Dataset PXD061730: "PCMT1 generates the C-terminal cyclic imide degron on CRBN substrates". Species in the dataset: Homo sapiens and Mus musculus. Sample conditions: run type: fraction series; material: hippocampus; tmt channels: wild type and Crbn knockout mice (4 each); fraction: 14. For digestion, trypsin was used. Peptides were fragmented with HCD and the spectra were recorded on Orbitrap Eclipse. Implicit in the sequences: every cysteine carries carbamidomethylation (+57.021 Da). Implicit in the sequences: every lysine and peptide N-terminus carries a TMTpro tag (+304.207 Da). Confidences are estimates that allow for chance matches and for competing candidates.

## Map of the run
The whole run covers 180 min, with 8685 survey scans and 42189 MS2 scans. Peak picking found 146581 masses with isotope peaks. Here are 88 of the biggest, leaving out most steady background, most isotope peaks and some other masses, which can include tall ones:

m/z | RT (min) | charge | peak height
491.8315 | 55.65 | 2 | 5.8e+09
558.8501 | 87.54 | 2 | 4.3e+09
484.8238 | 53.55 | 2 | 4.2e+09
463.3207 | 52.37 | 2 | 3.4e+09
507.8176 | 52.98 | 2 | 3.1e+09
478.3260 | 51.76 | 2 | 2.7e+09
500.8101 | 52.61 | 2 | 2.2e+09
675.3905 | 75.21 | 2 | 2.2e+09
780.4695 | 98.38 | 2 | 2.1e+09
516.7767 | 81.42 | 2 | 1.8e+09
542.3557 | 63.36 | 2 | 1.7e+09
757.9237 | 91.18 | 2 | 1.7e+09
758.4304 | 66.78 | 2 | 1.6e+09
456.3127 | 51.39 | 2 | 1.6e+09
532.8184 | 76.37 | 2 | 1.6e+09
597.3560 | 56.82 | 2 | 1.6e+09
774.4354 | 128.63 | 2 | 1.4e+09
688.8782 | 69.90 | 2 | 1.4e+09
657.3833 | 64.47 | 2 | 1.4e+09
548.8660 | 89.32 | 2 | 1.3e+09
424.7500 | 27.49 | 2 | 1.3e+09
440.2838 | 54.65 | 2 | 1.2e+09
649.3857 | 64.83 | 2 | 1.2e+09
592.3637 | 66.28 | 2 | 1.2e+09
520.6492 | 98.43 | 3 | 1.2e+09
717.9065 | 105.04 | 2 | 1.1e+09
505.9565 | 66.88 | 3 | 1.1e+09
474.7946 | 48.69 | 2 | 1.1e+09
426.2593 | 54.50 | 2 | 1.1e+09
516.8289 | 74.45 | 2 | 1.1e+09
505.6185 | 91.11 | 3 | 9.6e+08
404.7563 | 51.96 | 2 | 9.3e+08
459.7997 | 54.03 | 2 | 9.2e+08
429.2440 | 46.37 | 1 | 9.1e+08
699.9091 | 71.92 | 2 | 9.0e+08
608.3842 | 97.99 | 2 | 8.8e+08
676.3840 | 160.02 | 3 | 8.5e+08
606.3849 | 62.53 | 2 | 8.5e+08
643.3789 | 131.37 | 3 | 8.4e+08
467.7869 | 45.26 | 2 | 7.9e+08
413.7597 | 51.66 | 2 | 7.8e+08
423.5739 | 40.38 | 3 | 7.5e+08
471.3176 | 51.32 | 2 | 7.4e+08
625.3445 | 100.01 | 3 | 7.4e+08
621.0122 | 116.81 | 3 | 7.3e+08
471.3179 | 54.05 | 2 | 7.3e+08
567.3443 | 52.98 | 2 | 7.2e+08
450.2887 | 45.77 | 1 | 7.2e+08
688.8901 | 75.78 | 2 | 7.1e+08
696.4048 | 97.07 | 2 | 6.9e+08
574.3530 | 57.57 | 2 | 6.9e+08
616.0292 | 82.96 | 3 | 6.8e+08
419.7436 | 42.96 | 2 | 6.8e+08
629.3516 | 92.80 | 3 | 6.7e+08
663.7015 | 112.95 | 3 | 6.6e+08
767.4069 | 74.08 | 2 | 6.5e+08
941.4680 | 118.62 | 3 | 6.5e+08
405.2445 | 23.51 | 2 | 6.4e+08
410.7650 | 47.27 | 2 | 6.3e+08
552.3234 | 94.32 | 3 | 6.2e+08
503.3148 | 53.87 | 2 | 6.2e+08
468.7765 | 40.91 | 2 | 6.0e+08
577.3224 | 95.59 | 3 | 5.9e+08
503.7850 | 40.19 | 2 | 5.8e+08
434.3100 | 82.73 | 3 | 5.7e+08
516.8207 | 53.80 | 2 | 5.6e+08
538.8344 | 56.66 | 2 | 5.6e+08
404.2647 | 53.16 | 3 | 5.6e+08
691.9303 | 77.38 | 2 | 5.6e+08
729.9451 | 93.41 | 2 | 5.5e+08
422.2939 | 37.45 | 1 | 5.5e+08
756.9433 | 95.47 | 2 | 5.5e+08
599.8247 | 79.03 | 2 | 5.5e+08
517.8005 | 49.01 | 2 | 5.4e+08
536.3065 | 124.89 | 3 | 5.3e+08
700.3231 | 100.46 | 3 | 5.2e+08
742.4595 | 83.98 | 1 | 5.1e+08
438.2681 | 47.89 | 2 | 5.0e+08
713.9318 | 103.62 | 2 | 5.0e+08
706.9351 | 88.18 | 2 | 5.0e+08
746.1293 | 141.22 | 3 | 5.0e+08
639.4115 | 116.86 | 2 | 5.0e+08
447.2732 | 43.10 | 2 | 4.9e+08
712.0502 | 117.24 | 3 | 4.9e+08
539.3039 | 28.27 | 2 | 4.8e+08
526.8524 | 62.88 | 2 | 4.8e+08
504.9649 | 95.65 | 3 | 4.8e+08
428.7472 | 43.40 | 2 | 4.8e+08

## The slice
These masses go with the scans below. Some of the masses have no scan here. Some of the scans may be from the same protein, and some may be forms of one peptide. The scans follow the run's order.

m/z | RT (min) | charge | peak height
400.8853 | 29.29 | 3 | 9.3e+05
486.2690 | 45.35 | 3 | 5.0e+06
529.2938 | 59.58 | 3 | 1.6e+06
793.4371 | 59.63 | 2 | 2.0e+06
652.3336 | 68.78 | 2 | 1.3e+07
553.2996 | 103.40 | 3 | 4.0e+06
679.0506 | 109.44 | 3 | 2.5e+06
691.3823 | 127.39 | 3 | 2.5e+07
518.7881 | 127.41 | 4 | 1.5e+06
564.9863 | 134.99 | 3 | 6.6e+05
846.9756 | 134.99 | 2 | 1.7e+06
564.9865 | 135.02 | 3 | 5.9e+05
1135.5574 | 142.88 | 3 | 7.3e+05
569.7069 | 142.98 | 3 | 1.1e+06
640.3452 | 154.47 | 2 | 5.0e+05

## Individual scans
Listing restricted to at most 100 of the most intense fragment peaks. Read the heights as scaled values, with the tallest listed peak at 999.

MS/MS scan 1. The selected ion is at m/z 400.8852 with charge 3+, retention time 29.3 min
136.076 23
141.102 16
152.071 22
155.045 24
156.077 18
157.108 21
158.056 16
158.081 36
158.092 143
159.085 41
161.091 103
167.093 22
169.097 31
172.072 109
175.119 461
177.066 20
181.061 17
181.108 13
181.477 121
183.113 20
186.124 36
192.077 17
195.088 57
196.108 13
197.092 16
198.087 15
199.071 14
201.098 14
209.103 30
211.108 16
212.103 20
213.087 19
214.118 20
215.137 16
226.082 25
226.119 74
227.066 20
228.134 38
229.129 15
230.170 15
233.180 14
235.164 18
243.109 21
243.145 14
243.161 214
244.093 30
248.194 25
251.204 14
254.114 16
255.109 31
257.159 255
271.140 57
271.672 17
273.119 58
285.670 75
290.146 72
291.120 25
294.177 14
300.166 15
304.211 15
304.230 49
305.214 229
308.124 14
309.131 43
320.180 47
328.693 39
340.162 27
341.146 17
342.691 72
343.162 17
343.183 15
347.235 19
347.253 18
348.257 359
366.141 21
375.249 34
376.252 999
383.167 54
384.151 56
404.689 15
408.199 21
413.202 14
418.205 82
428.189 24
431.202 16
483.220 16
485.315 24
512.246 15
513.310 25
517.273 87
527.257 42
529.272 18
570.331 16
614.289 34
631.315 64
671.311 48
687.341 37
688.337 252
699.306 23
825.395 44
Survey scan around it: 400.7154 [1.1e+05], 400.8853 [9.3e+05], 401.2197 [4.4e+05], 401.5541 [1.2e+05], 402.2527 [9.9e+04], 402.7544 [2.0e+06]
Best candidate: AHGNVQDR (prob. 0.99)
Protein: DNA damage-binding protein 1 (Ddb1, Q3U1J4)
Peak identities: 157.108 -> y1-H2O, 158.092 -> y1-NH3, 167.093 -> int HG-CO, 172.072 -> int GN, 175.119 -> y1, 186.124 -> int NV-CO, 195.088 -> int HG, 214.118 -> int NV, 228.134 -> int VQ, 244.093 -> int QD, 257.159 -> b2++, 271.140 -> int GNV, 273.119 -> y2-NH3, 285.670 -> b3++, 290.146 -> y2, 305.214 -> cleaved tag, 309.131 -> int HGN, 342.691 -> b4++, 343.162 -> int VQD, 348.257 -> a1, 376.252 -> b1, 404.689 -> y7-NH3++, 408.199 -> int HGNV, 413.202 -> y7++, 418.205 -> y3, 485.315 -> a2, 513.310 -> b2, 517.273 -> y4, 570.331 -> b3, 614.289 -> y5-NH3, 631.315 -> y5, 671.311 -> y6-NH3, 688.337 -> y6, 825.395 -> y7

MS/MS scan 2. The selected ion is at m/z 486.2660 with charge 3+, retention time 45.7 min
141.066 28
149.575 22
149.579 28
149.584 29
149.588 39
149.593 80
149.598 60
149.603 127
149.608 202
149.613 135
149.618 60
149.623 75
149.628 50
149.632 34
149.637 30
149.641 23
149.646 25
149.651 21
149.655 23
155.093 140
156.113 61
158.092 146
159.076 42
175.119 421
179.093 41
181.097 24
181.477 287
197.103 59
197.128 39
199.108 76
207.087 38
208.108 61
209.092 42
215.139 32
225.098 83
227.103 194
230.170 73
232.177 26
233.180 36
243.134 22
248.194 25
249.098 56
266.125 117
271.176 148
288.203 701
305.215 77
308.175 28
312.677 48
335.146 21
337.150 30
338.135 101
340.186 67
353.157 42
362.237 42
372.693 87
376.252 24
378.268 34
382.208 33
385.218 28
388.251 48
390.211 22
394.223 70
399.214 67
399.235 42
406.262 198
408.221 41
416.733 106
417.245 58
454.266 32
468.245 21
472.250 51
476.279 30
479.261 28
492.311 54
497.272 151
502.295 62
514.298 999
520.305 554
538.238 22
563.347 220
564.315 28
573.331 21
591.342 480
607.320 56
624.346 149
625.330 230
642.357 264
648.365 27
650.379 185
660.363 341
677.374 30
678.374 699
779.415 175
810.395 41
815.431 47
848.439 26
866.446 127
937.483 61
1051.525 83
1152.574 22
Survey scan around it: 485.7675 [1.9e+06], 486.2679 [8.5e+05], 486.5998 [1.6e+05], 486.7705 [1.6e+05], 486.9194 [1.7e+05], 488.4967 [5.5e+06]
Best candidate: TNASHQPELR (prob. 0.99)
Protein: Protein phosphatase 1F (Ppm1f, Q8CGA0)
Peak identities: 141.066 -> int AS-H2O, 158.092 -> y1-NH3, 159.076 -> int AS, 175.119 -> y1, 197.103 -> int SH-CO, 199.108 -> int PE-CO, 207.087 -> int SH-H2O, 209.092 -> int PE-H2O, 215.139 -> int EL-CO, 225.098 -> int SH, 227.103 -> int PE, 243.134 -> int EL, 266.125 -> int HQ, 271.176 -> y2-NH3, 288.203 -> y2, 305.215 -> cleaved tag, 312.677 -> y5-H2O++, 335.146 -> int SHQ-H2O, 340.186 -> int PEL, 353.157 -> int SHQ, 378.268 -> a1, 390.211 -> y6++, 399.214 -> b5-H2O++, 399.235 -> y3-H2O, 406.262 -> b1, 408.221 -> b5++, 417.245 -> y3, 468.245 -> int QPEL, 472.250 -> b6++, 492.311 -> a2, 497.272 -> y4-NH3, 502.295 -> b2-H2O, 514.298 -> y4, 520.305 -> b2, 563.347 -> a3, 573.331 -> b3-H2O, 591.342 -> b3, 624.346 -> y5-H2O, 625.330 -> y5-NH3, 642.357 -> y5, 650.379 -> a4, 660.363 -> b4-H2O, 678.374 -> b4, 779.415 -> y6, 815.431 -> b5, 848.439 -> y7-H2O, 866.446 -> y7, 937.483 -> y8, 1051.525 -> y9

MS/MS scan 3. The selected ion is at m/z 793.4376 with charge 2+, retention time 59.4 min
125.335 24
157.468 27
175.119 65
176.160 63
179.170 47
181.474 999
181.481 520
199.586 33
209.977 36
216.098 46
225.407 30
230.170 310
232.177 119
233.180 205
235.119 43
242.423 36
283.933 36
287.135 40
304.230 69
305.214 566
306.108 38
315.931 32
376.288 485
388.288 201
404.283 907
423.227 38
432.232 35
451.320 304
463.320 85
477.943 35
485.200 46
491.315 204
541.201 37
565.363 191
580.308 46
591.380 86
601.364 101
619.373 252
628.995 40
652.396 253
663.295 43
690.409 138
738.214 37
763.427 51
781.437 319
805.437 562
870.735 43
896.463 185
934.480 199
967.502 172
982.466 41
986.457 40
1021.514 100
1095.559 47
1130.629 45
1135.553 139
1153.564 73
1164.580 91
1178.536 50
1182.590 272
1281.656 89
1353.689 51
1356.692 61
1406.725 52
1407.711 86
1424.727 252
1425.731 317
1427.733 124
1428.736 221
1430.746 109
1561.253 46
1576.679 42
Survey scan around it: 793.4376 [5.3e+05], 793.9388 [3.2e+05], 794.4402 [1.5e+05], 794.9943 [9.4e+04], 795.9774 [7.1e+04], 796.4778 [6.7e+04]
Best candidate: VSQADESNK (prob. 0.99)
Protein: Biorientation of chromosomes in cell division protein 1-like 1 (Bod1l, E9Q6J5)
Peak identities: 216.098 -> int SQ, 287.135 -> int SQA, 305.214 -> cleaved tag, 376.288 -> a1, 404.283 -> b1, 451.320 -> y1, 463.320 -> a2, 491.315 -> b2, 565.363 -> y2, 591.380 -> a3, 601.364 -> b3-H2O, 619.373 -> b3, 652.396 -> y3, 690.409 -> b4, 763.427 -> y4-H2O, 781.437 -> y4, 805.437 -> b5, 896.463 -> y5, 934.480 -> b6, 967.502 -> y6, 1021.514 -> b7, 1095.559 -> y7, 1135.553 -> b8, 1164.580 -> y8-H2O, 1182.590 -> y8

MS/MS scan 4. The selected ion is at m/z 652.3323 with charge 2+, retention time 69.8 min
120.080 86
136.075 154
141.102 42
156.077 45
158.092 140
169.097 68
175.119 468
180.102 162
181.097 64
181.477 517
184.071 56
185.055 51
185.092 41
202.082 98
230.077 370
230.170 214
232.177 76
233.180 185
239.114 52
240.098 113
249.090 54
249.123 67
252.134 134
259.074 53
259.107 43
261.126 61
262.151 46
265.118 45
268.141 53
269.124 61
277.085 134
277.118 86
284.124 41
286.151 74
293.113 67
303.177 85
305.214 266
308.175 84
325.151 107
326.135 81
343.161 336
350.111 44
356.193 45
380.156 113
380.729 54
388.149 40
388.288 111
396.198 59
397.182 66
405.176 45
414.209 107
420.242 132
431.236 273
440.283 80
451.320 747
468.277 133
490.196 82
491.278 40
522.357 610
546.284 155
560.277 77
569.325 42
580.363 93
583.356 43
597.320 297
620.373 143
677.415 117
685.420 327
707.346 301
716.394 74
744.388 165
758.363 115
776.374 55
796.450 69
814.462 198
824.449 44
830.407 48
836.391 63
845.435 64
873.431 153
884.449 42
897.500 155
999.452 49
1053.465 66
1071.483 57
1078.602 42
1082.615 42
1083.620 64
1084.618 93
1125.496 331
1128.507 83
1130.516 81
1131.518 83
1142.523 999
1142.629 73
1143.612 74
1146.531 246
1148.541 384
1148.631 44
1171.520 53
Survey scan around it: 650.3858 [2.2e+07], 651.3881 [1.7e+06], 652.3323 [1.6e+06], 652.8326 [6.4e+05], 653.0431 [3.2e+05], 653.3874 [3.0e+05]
Best candidate: YEFEQQR (prob. 0.99)
Protein: NAD kinase 2, mitochondrial (Nadk2, Q8C5H8)
Peak identities: 120.080 -> immonium F, 136.075 -> immonium Y, 158.092 -> y1-NH3, 175.119 -> y1, 286.151 -> y2-NH3, 303.177 -> y2, 305.214 -> cleaved tag, 405.176 -> int FEQ, 414.209 -> y3-NH3, 431.236 -> y3, 440.283 -> a1, 468.277 -> b1, 560.277 -> y4, 569.325 -> a2, 597.320 -> b2, 707.346 -> y5, 716.394 -> a3, 744.388 -> b3, 836.391 -> y6, 845.435 -> a4, 873.431 -> b4

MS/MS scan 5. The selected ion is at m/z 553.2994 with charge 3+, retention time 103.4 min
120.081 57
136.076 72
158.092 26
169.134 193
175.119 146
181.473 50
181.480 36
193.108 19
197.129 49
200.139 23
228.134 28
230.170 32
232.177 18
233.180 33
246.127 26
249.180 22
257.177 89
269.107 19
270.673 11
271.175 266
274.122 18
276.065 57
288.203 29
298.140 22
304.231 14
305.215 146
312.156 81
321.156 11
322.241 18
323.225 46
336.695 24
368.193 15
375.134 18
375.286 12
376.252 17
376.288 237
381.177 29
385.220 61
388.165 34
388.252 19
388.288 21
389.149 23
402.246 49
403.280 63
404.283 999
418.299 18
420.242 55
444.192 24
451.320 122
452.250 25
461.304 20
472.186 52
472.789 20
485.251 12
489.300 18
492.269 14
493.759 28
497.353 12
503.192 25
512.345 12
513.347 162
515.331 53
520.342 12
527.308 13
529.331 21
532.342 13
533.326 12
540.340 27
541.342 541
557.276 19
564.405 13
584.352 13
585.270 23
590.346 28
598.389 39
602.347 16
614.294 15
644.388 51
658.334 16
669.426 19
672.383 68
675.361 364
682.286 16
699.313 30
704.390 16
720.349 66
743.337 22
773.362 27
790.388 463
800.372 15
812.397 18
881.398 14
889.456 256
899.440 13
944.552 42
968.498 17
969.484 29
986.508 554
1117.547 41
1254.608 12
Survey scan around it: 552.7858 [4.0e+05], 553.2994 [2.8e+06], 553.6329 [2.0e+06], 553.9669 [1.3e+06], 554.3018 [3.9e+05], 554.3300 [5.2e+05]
Best candidate: VHMPVDCINIR (prob. 0.99)
Protein: Pleckstrin homology domain-containing family B member 2 (Plekhb2, Q9QZC7)
Peak identities: 158.092 -> y1-NH3, 169.134 -> int PV-CO, 175.119 -> y1, 197.129 -> int PV, 200.139 -> int IN-CO, 228.134 -> int IN, 246.127 -> int CI-CO, 269.107 -> int HM, 271.175 -> b2++, 274.122 -> int CI, 276.065 -> int DC, 288.203 -> y2, 305.215 -> cleaved tag, 312.156 -> int PVD, 336.695 -> b3++, 375.134 -> int VDC, 376.288 -> a1, 385.220 -> b4++, 388.165 -> int CIN, 389.149 -> int DCI, 402.246 -> y3, 404.283 -> b1, 472.186 -> int PVDC, 492.269 -> b6++, 493.759 -> y8++, 503.192 -> int DCIN, 513.347 -> a2, 515.331 -> y4, 541.342 -> b2, 585.270 -> int PVDCI, 644.388 -> a3, 658.334 -> y5-NH3, 672.383 -> b3, 675.361 -> y5, 699.313 -> int PVDCIN, 773.362 -> y6-NH3, 790.388 -> y6, 889.456 -> y7, 968.498 -> y8-H2O, 969.484 -> y8-NH3, 986.508 -> y8, 1117.547 -> y9, 1254.608 -> y10

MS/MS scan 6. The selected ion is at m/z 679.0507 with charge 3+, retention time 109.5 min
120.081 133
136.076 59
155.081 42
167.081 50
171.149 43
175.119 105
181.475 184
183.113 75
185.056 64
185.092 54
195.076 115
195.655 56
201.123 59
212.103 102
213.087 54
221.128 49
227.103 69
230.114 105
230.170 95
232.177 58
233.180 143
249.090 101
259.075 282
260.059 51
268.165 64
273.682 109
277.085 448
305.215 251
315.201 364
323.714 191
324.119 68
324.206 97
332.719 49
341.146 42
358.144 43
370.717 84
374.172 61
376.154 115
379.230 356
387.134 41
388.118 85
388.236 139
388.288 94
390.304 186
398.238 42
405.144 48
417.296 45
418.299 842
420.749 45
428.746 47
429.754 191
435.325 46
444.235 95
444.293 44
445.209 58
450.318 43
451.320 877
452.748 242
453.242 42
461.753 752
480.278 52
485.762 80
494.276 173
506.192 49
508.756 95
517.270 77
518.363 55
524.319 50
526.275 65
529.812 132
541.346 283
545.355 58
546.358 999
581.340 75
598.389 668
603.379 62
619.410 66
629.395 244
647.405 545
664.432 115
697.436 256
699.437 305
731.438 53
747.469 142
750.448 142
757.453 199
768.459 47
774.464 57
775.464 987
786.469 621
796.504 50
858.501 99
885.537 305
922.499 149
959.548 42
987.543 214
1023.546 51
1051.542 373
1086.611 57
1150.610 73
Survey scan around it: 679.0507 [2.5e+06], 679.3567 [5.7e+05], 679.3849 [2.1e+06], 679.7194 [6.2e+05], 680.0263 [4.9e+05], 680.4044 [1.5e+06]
Best candidate: IQTQM[Oxidation]EVVSTFK (prob. 0.99)
Protein: Calcium-transporting ATPase (Atp2b3, A2ALL9)
Peak identities: 120.081 -> immonium F, 212.103 -> int QT-H2O, 230.114 -> int QT, 249.090 -> int M[Oxidation]E-CO, 259.075 -> int M[Oxidation]E-H2O, 277.085 -> int M[Oxidation]E, 305.215 -> cleaved tag, 358.144 -> int M[Oxidation]EV-H2O, 376.154 -> int M[Oxidation]EV, 387.134 -> int QM[Oxidation]E-H2O, 390.304 -> a1, 405.144 -> int QM[Oxidation]E, 418.299 -> b1, 451.320 -> y1, 506.192 -> int TQM[Oxidation]E, 518.363 -> a2, 546.358 -> b2, 598.389 -> y2, 619.410 -> a3, 629.395 -> b3-H2O, 647.405 -> b3, 699.437 -> y3, 747.469 -> a4, 757.453 -> b4-H2O, 768.459 -> y4-H2O, 775.464 -> b4, 786.469 -> y4, 858.501 -> b5-CH4SO, 885.537 -> y5, 922.499 -> b5, 987.543 -> b6-CH4SO, 1023.546 -> a6, 1051.542 -> b6, 1086.611 -> b7-CH4SO, 1150.610 -> b7

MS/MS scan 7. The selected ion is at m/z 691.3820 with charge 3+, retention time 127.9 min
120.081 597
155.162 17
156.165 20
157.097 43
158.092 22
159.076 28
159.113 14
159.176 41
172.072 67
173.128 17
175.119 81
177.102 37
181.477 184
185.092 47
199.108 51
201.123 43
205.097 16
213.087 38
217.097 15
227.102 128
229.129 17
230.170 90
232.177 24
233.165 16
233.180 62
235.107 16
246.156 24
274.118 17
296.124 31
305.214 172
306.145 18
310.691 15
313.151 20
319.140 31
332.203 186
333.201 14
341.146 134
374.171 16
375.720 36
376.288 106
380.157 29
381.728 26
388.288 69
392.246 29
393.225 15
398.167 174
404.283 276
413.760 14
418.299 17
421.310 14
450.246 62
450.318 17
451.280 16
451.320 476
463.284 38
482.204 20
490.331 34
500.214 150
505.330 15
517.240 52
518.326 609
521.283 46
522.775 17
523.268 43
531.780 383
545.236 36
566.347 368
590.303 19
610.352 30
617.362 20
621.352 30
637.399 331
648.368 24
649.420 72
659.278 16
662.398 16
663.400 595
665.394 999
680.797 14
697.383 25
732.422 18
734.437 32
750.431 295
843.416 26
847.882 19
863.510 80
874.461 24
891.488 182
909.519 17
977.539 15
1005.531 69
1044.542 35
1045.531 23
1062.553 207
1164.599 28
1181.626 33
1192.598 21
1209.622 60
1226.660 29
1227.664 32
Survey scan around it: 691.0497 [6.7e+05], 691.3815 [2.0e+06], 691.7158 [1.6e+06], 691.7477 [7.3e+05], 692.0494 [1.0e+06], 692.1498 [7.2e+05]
Best candidate: VNFPENGFLSPDK (prob. 0.99)
Protein: DnaJ homolog subfamily A member 1 (Dnaja1, P63037)
Peak identities: 120.081 -> immonium F, 157.097 -> int SP-CO, 172.072 -> int NG, 173.128 -> int LS-CO, 177.102 -> int GF-CO, 185.092 -> int SP, 199.108 -> int PE-CO, 201.123 -> int LS, 205.097 -> int GF, 213.087 -> int PD, 227.102 -> int PE, 305.214 -> cleaved tag, 319.140 -> int NGF, 332.203 -> y3++, 341.146 -> int PEN, 374.171 -> int FPE, 375.720 -> y4++, 376.288 -> a1, 398.167 -> int PENG, 404.283 -> b1, 451.320 -> y1, 490.331 -> a2, 518.326 -> b2, 545.236 -> int PENGF, 566.347 -> y2, 637.399 -> a3, 648.368 -> b3-NH3, 663.400 -> y3, 665.394 -> b3, 732.422 -> y4-H2O, 750.431 -> y4, 863.510 -> y5, 874.461 -> b5-NH3, 891.488 -> b5, 977.539 -> a6, 1005.531 -> b6, 1044.542 -> b7-H2O, 1045.531 -> b7-NH3, 1062.553 -> b7, 1181.626 -> a8, 1192.598 -> b8-NH3, 1209.622 -> b8

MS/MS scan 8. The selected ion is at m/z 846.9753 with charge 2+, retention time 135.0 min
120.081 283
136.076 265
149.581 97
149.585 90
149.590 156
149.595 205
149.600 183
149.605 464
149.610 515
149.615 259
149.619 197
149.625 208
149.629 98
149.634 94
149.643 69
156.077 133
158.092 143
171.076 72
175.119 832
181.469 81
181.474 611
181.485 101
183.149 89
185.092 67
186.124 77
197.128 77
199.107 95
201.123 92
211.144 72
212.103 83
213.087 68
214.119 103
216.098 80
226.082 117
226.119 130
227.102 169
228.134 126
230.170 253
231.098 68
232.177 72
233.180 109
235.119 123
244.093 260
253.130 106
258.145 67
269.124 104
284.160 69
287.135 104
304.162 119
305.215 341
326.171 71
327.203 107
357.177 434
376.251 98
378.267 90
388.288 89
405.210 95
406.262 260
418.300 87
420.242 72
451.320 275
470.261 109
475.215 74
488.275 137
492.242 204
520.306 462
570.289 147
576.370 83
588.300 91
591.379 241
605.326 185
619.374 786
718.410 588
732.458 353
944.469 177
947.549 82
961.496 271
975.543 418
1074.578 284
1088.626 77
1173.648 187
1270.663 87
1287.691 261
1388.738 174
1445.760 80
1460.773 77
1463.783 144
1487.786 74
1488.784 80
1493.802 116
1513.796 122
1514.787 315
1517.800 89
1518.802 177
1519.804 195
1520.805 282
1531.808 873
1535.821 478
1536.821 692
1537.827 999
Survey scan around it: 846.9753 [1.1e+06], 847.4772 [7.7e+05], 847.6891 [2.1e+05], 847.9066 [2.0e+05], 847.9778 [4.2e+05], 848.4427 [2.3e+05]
Best candidate: TNVINEILSTER (prob. 0.99)
Protein: Rho guanine nucleotide exchange factor 4 (Arhgef4, Q7TNR9)
Peak identities: 158.092 -> y1-NH3, 175.119 -> y1, 287.135 -> y2-NH3, 304.162 -> y2, 305.215 -> cleaved tag, 327.203 -> int NVI, 357.177 -> int INE, 378.267 -> a1, 405.210 -> y3, 406.262 -> b1, 470.261 -> int INEI, 475.215 -> y4-NH3, 492.242 -> y4, 520.306 -> b2, 588.300 -> y5-NH3, 591.379 -> a3, 605.326 -> y5, 619.374 -> b3, 718.410 -> y6, 732.458 -> b4, 944.469 -> y8-NH3, 947.549 -> a6, 961.496 -> y8, 975.543 -> b6, 1074.578 -> y9, 1088.626 -> b7, 1173.648 -> y10, 1270.663 -> y11-NH3, 1287.691 -> y11

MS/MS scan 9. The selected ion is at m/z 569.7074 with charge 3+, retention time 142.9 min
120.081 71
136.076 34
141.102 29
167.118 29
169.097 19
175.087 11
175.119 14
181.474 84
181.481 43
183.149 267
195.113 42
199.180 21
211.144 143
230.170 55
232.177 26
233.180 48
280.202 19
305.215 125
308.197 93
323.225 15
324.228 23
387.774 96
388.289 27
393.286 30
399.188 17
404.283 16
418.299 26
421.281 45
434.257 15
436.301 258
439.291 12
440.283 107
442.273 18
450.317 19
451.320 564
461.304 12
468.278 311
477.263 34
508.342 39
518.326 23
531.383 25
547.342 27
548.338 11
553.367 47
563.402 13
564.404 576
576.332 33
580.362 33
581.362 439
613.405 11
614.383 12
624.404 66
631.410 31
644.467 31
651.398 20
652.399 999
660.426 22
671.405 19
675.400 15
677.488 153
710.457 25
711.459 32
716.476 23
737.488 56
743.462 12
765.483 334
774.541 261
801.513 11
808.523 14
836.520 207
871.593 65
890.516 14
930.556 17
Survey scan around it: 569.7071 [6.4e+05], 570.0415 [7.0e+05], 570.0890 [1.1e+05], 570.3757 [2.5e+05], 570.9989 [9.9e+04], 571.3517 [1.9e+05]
Best candidate: YLAIAPPIIK (prob. 0.99)
Protein: DNA damage-binding protein 1 (Ddb1, Q3U1J4)
Peak identities: 136.076 -> immonium Y, 141.102 -> int AP-CO, 167.118 -> int PP-CO, 169.097 -> int AP, 183.149 -> int PI-CO, 195.113 -> int PP, 211.144 -> int PI, 305.215 -> cleaved tag, 308.197 -> int PPI, 324.228 -> int PII, 387.774 -> y4++, 421.281 -> int PPII, 436.301 -> y5++, 440.283 -> a1, 451.320 -> y1, 468.278 -> b1, 553.367 -> a2, 564.404 -> y2, 581.362 -> b2, 624.404 -> a3, 652.399 -> b3, 677.488 -> y3, 737.488 -> a4, 765.483 -> b4, 774.541 -> y4, 808.523 -> a5, 836.520 -> b5, 871.593 -> y5

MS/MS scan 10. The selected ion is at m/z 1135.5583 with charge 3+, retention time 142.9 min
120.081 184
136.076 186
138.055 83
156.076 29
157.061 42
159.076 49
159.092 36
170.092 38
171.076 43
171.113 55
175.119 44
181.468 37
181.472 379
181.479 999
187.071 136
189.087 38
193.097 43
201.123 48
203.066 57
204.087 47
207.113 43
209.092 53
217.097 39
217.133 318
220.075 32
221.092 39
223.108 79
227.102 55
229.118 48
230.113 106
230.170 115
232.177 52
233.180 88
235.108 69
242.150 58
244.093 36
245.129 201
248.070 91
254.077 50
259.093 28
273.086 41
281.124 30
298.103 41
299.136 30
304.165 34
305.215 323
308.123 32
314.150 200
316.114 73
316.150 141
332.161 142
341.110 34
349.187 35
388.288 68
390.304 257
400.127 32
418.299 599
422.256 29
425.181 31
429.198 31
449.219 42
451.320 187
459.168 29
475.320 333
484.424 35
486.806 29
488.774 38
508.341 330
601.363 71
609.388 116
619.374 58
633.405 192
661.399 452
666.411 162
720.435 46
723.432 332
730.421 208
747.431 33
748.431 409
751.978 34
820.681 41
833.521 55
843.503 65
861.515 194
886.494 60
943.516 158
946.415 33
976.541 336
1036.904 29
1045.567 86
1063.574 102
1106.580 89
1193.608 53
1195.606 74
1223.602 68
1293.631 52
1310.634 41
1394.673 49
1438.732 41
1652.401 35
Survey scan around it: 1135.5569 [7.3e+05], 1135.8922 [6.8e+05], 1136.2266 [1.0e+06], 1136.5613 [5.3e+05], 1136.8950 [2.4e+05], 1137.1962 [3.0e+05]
Best candidate: IGWSLDSCSTQLGEEPFSYGYGGTGK (prob. 0.99)
Protein: Heterogeneous nuclear ribonucleoprotein U-like protein 1 (Hnrnpul1, Q8VDM6)
Peak identities: 120.081 -> immonium F, 136.076 -> immonium Y, 159.076 -> int GT, 159.092 -> immonium W, 171.076 -> int ST-H2O, 171.113 -> int LG, 187.071 -> int GE, 189.087 -> int ST, 193.097 -> int YG-CO, 201.123 -> int SL, 203.066 -> int DS, 207.113 -> int FS-CO, 209.092 -> int EP-H2O, 217.097 -> int FS-H2O, 217.133 -> int PF-CO, 220.075 -> int SC-CO, 221.092 -> int YG, 227.102 -> int EP, 229.118 -> int LD, 230.113 -> int TQ, 235.108 -> int FS, 242.150 -> int QL, 245.129 -> int PF, 248.070 -> int SC, 259.093 -> int EE, 298.103 -> int GEE-H2O, 305.215 -> cleaved tag, 308.123 -> int SYG, 314.150 -> int PFS-H2O, 316.114 -> int GEE, 316.150 -> int SLD, 332.161 -> int PFS, 390.304 -> a1, 418.299 -> b1, 429.198 -> int LGEE, 451.320 -> y1, 475.320 -> b2, 508.341 -> y2, 609.388 -> y3, 633.405 -> a3, 661.399 -> b3, 666.411 -> y4, 720.435 -> a4, 723.432 -> y5, 730.421 -> b4-H2O, 748.431 -> b4, 833.521 -> a5, 843.503 -> b5-H2O, 861.515 -> b5, 886.494 -> y6, 943.516 -> y7, 976.541 -> b6, 1045.567 -> b7-H2O, 1063.574 -> b7, 1106.580 -> y8, 1193.608 -> y9, 1195.606 -> a8, 1223.602 -> b8, 1310.634 -> b9

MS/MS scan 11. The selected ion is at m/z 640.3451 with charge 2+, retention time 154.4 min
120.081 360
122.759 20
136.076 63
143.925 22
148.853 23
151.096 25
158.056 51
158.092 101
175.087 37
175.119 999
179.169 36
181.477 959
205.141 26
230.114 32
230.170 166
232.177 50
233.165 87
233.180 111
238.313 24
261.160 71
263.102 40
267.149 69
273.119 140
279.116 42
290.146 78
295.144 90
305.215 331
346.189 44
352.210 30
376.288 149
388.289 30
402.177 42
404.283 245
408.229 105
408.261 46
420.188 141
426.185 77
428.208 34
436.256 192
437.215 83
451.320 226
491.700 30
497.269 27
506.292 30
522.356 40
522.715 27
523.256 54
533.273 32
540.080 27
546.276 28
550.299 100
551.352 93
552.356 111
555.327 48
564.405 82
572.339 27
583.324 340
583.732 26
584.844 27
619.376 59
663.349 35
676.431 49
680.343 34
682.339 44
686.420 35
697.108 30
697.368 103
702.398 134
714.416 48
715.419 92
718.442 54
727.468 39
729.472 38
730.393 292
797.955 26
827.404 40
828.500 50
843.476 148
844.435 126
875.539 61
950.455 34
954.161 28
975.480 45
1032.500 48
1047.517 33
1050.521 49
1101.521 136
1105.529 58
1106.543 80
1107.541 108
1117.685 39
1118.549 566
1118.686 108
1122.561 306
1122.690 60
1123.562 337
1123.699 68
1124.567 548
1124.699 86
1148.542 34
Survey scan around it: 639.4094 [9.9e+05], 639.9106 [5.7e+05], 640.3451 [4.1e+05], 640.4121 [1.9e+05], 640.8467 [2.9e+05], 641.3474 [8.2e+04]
Best candidate: MFFLFDR (prob. 0.99)
Protein: Rho guanine nucleotide exchange factor 4 (Arhgef4, Q7TNR9)
Peak identities: 120.081 -> immonium F, 158.092 -> y1-NH3, 175.119 -> y1, 273.119 -> y2-NH3, 290.146 -> y2, 305.215 -> cleaved tag, 408.229 -> int FFL, 408.261 -> a1, 420.188 -> y3-NH3, 436.256 -> b1, 437.215 -> y3, 523.256 -> int FLFD, 533.273 -> y4-NH3, 550.299 -> y4, 555.327 -> a2, 583.324 -> b2, 680.343 -> y5-NH3, 697.368 -> y5, 702.398 -> a3, 730.393 -> b3, 827.404 -> y6-NH3, 843.476 -> b4, 844.435 -> y6

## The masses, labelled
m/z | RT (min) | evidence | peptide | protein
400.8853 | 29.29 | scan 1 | AHGNVQDR | Ddb1
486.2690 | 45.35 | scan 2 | TNASHQPELR | Ppm1f
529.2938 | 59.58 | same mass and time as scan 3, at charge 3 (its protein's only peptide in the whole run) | VSQADESNK | Bod1l (rests on one peptide)
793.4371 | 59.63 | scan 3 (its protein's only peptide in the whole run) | VSQADESNK | Bod1l (rests on one peptide)
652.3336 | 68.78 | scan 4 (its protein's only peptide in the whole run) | YEFEQQR | Nadk2 (rests on one peptide)
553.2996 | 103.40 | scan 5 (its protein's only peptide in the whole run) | VHMPVDCINIR | Plekhb2 (rests on one peptide)
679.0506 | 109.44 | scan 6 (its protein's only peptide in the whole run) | IQTQM[Oxidation]EVVSTFK | Atp2b3 (rests on one peptide)
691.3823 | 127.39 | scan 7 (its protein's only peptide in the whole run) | VNFPENGFLSPDK | Dnaja1 (rests on one peptide)
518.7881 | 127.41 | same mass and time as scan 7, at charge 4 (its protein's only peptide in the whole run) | VNFPENGFLSPDK | Dnaja1 (rests on one peptide)
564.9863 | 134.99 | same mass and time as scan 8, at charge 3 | TNVINEILSTER | Arhgef4
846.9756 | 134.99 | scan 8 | TNVINEILSTER | Arhgef4
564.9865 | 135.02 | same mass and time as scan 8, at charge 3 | TNVINEILSTER | Arhgef4
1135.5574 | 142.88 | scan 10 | IGWSLDSCSTQLGEEPFSYGYGGTGK | Hnrnpul1
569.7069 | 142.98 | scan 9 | YLAIAPPIIK | Ddb1
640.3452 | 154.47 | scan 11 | MFFLFDR | Arhgef4

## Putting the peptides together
- Scans 1 and 9: 2 peptides of DNA damage-binding protein 1 (Ddb1, Q3U1J4). These scans cover residues 104-111 and 245-254 of its 1140 residues.
- Scans 8 and 11: 2 peptides of Rho guanine nucleotide exchange factor 4 (Arhgef4, Q7TNR9). These scans cover residues 80-91 and 314-320 of its 484 residues.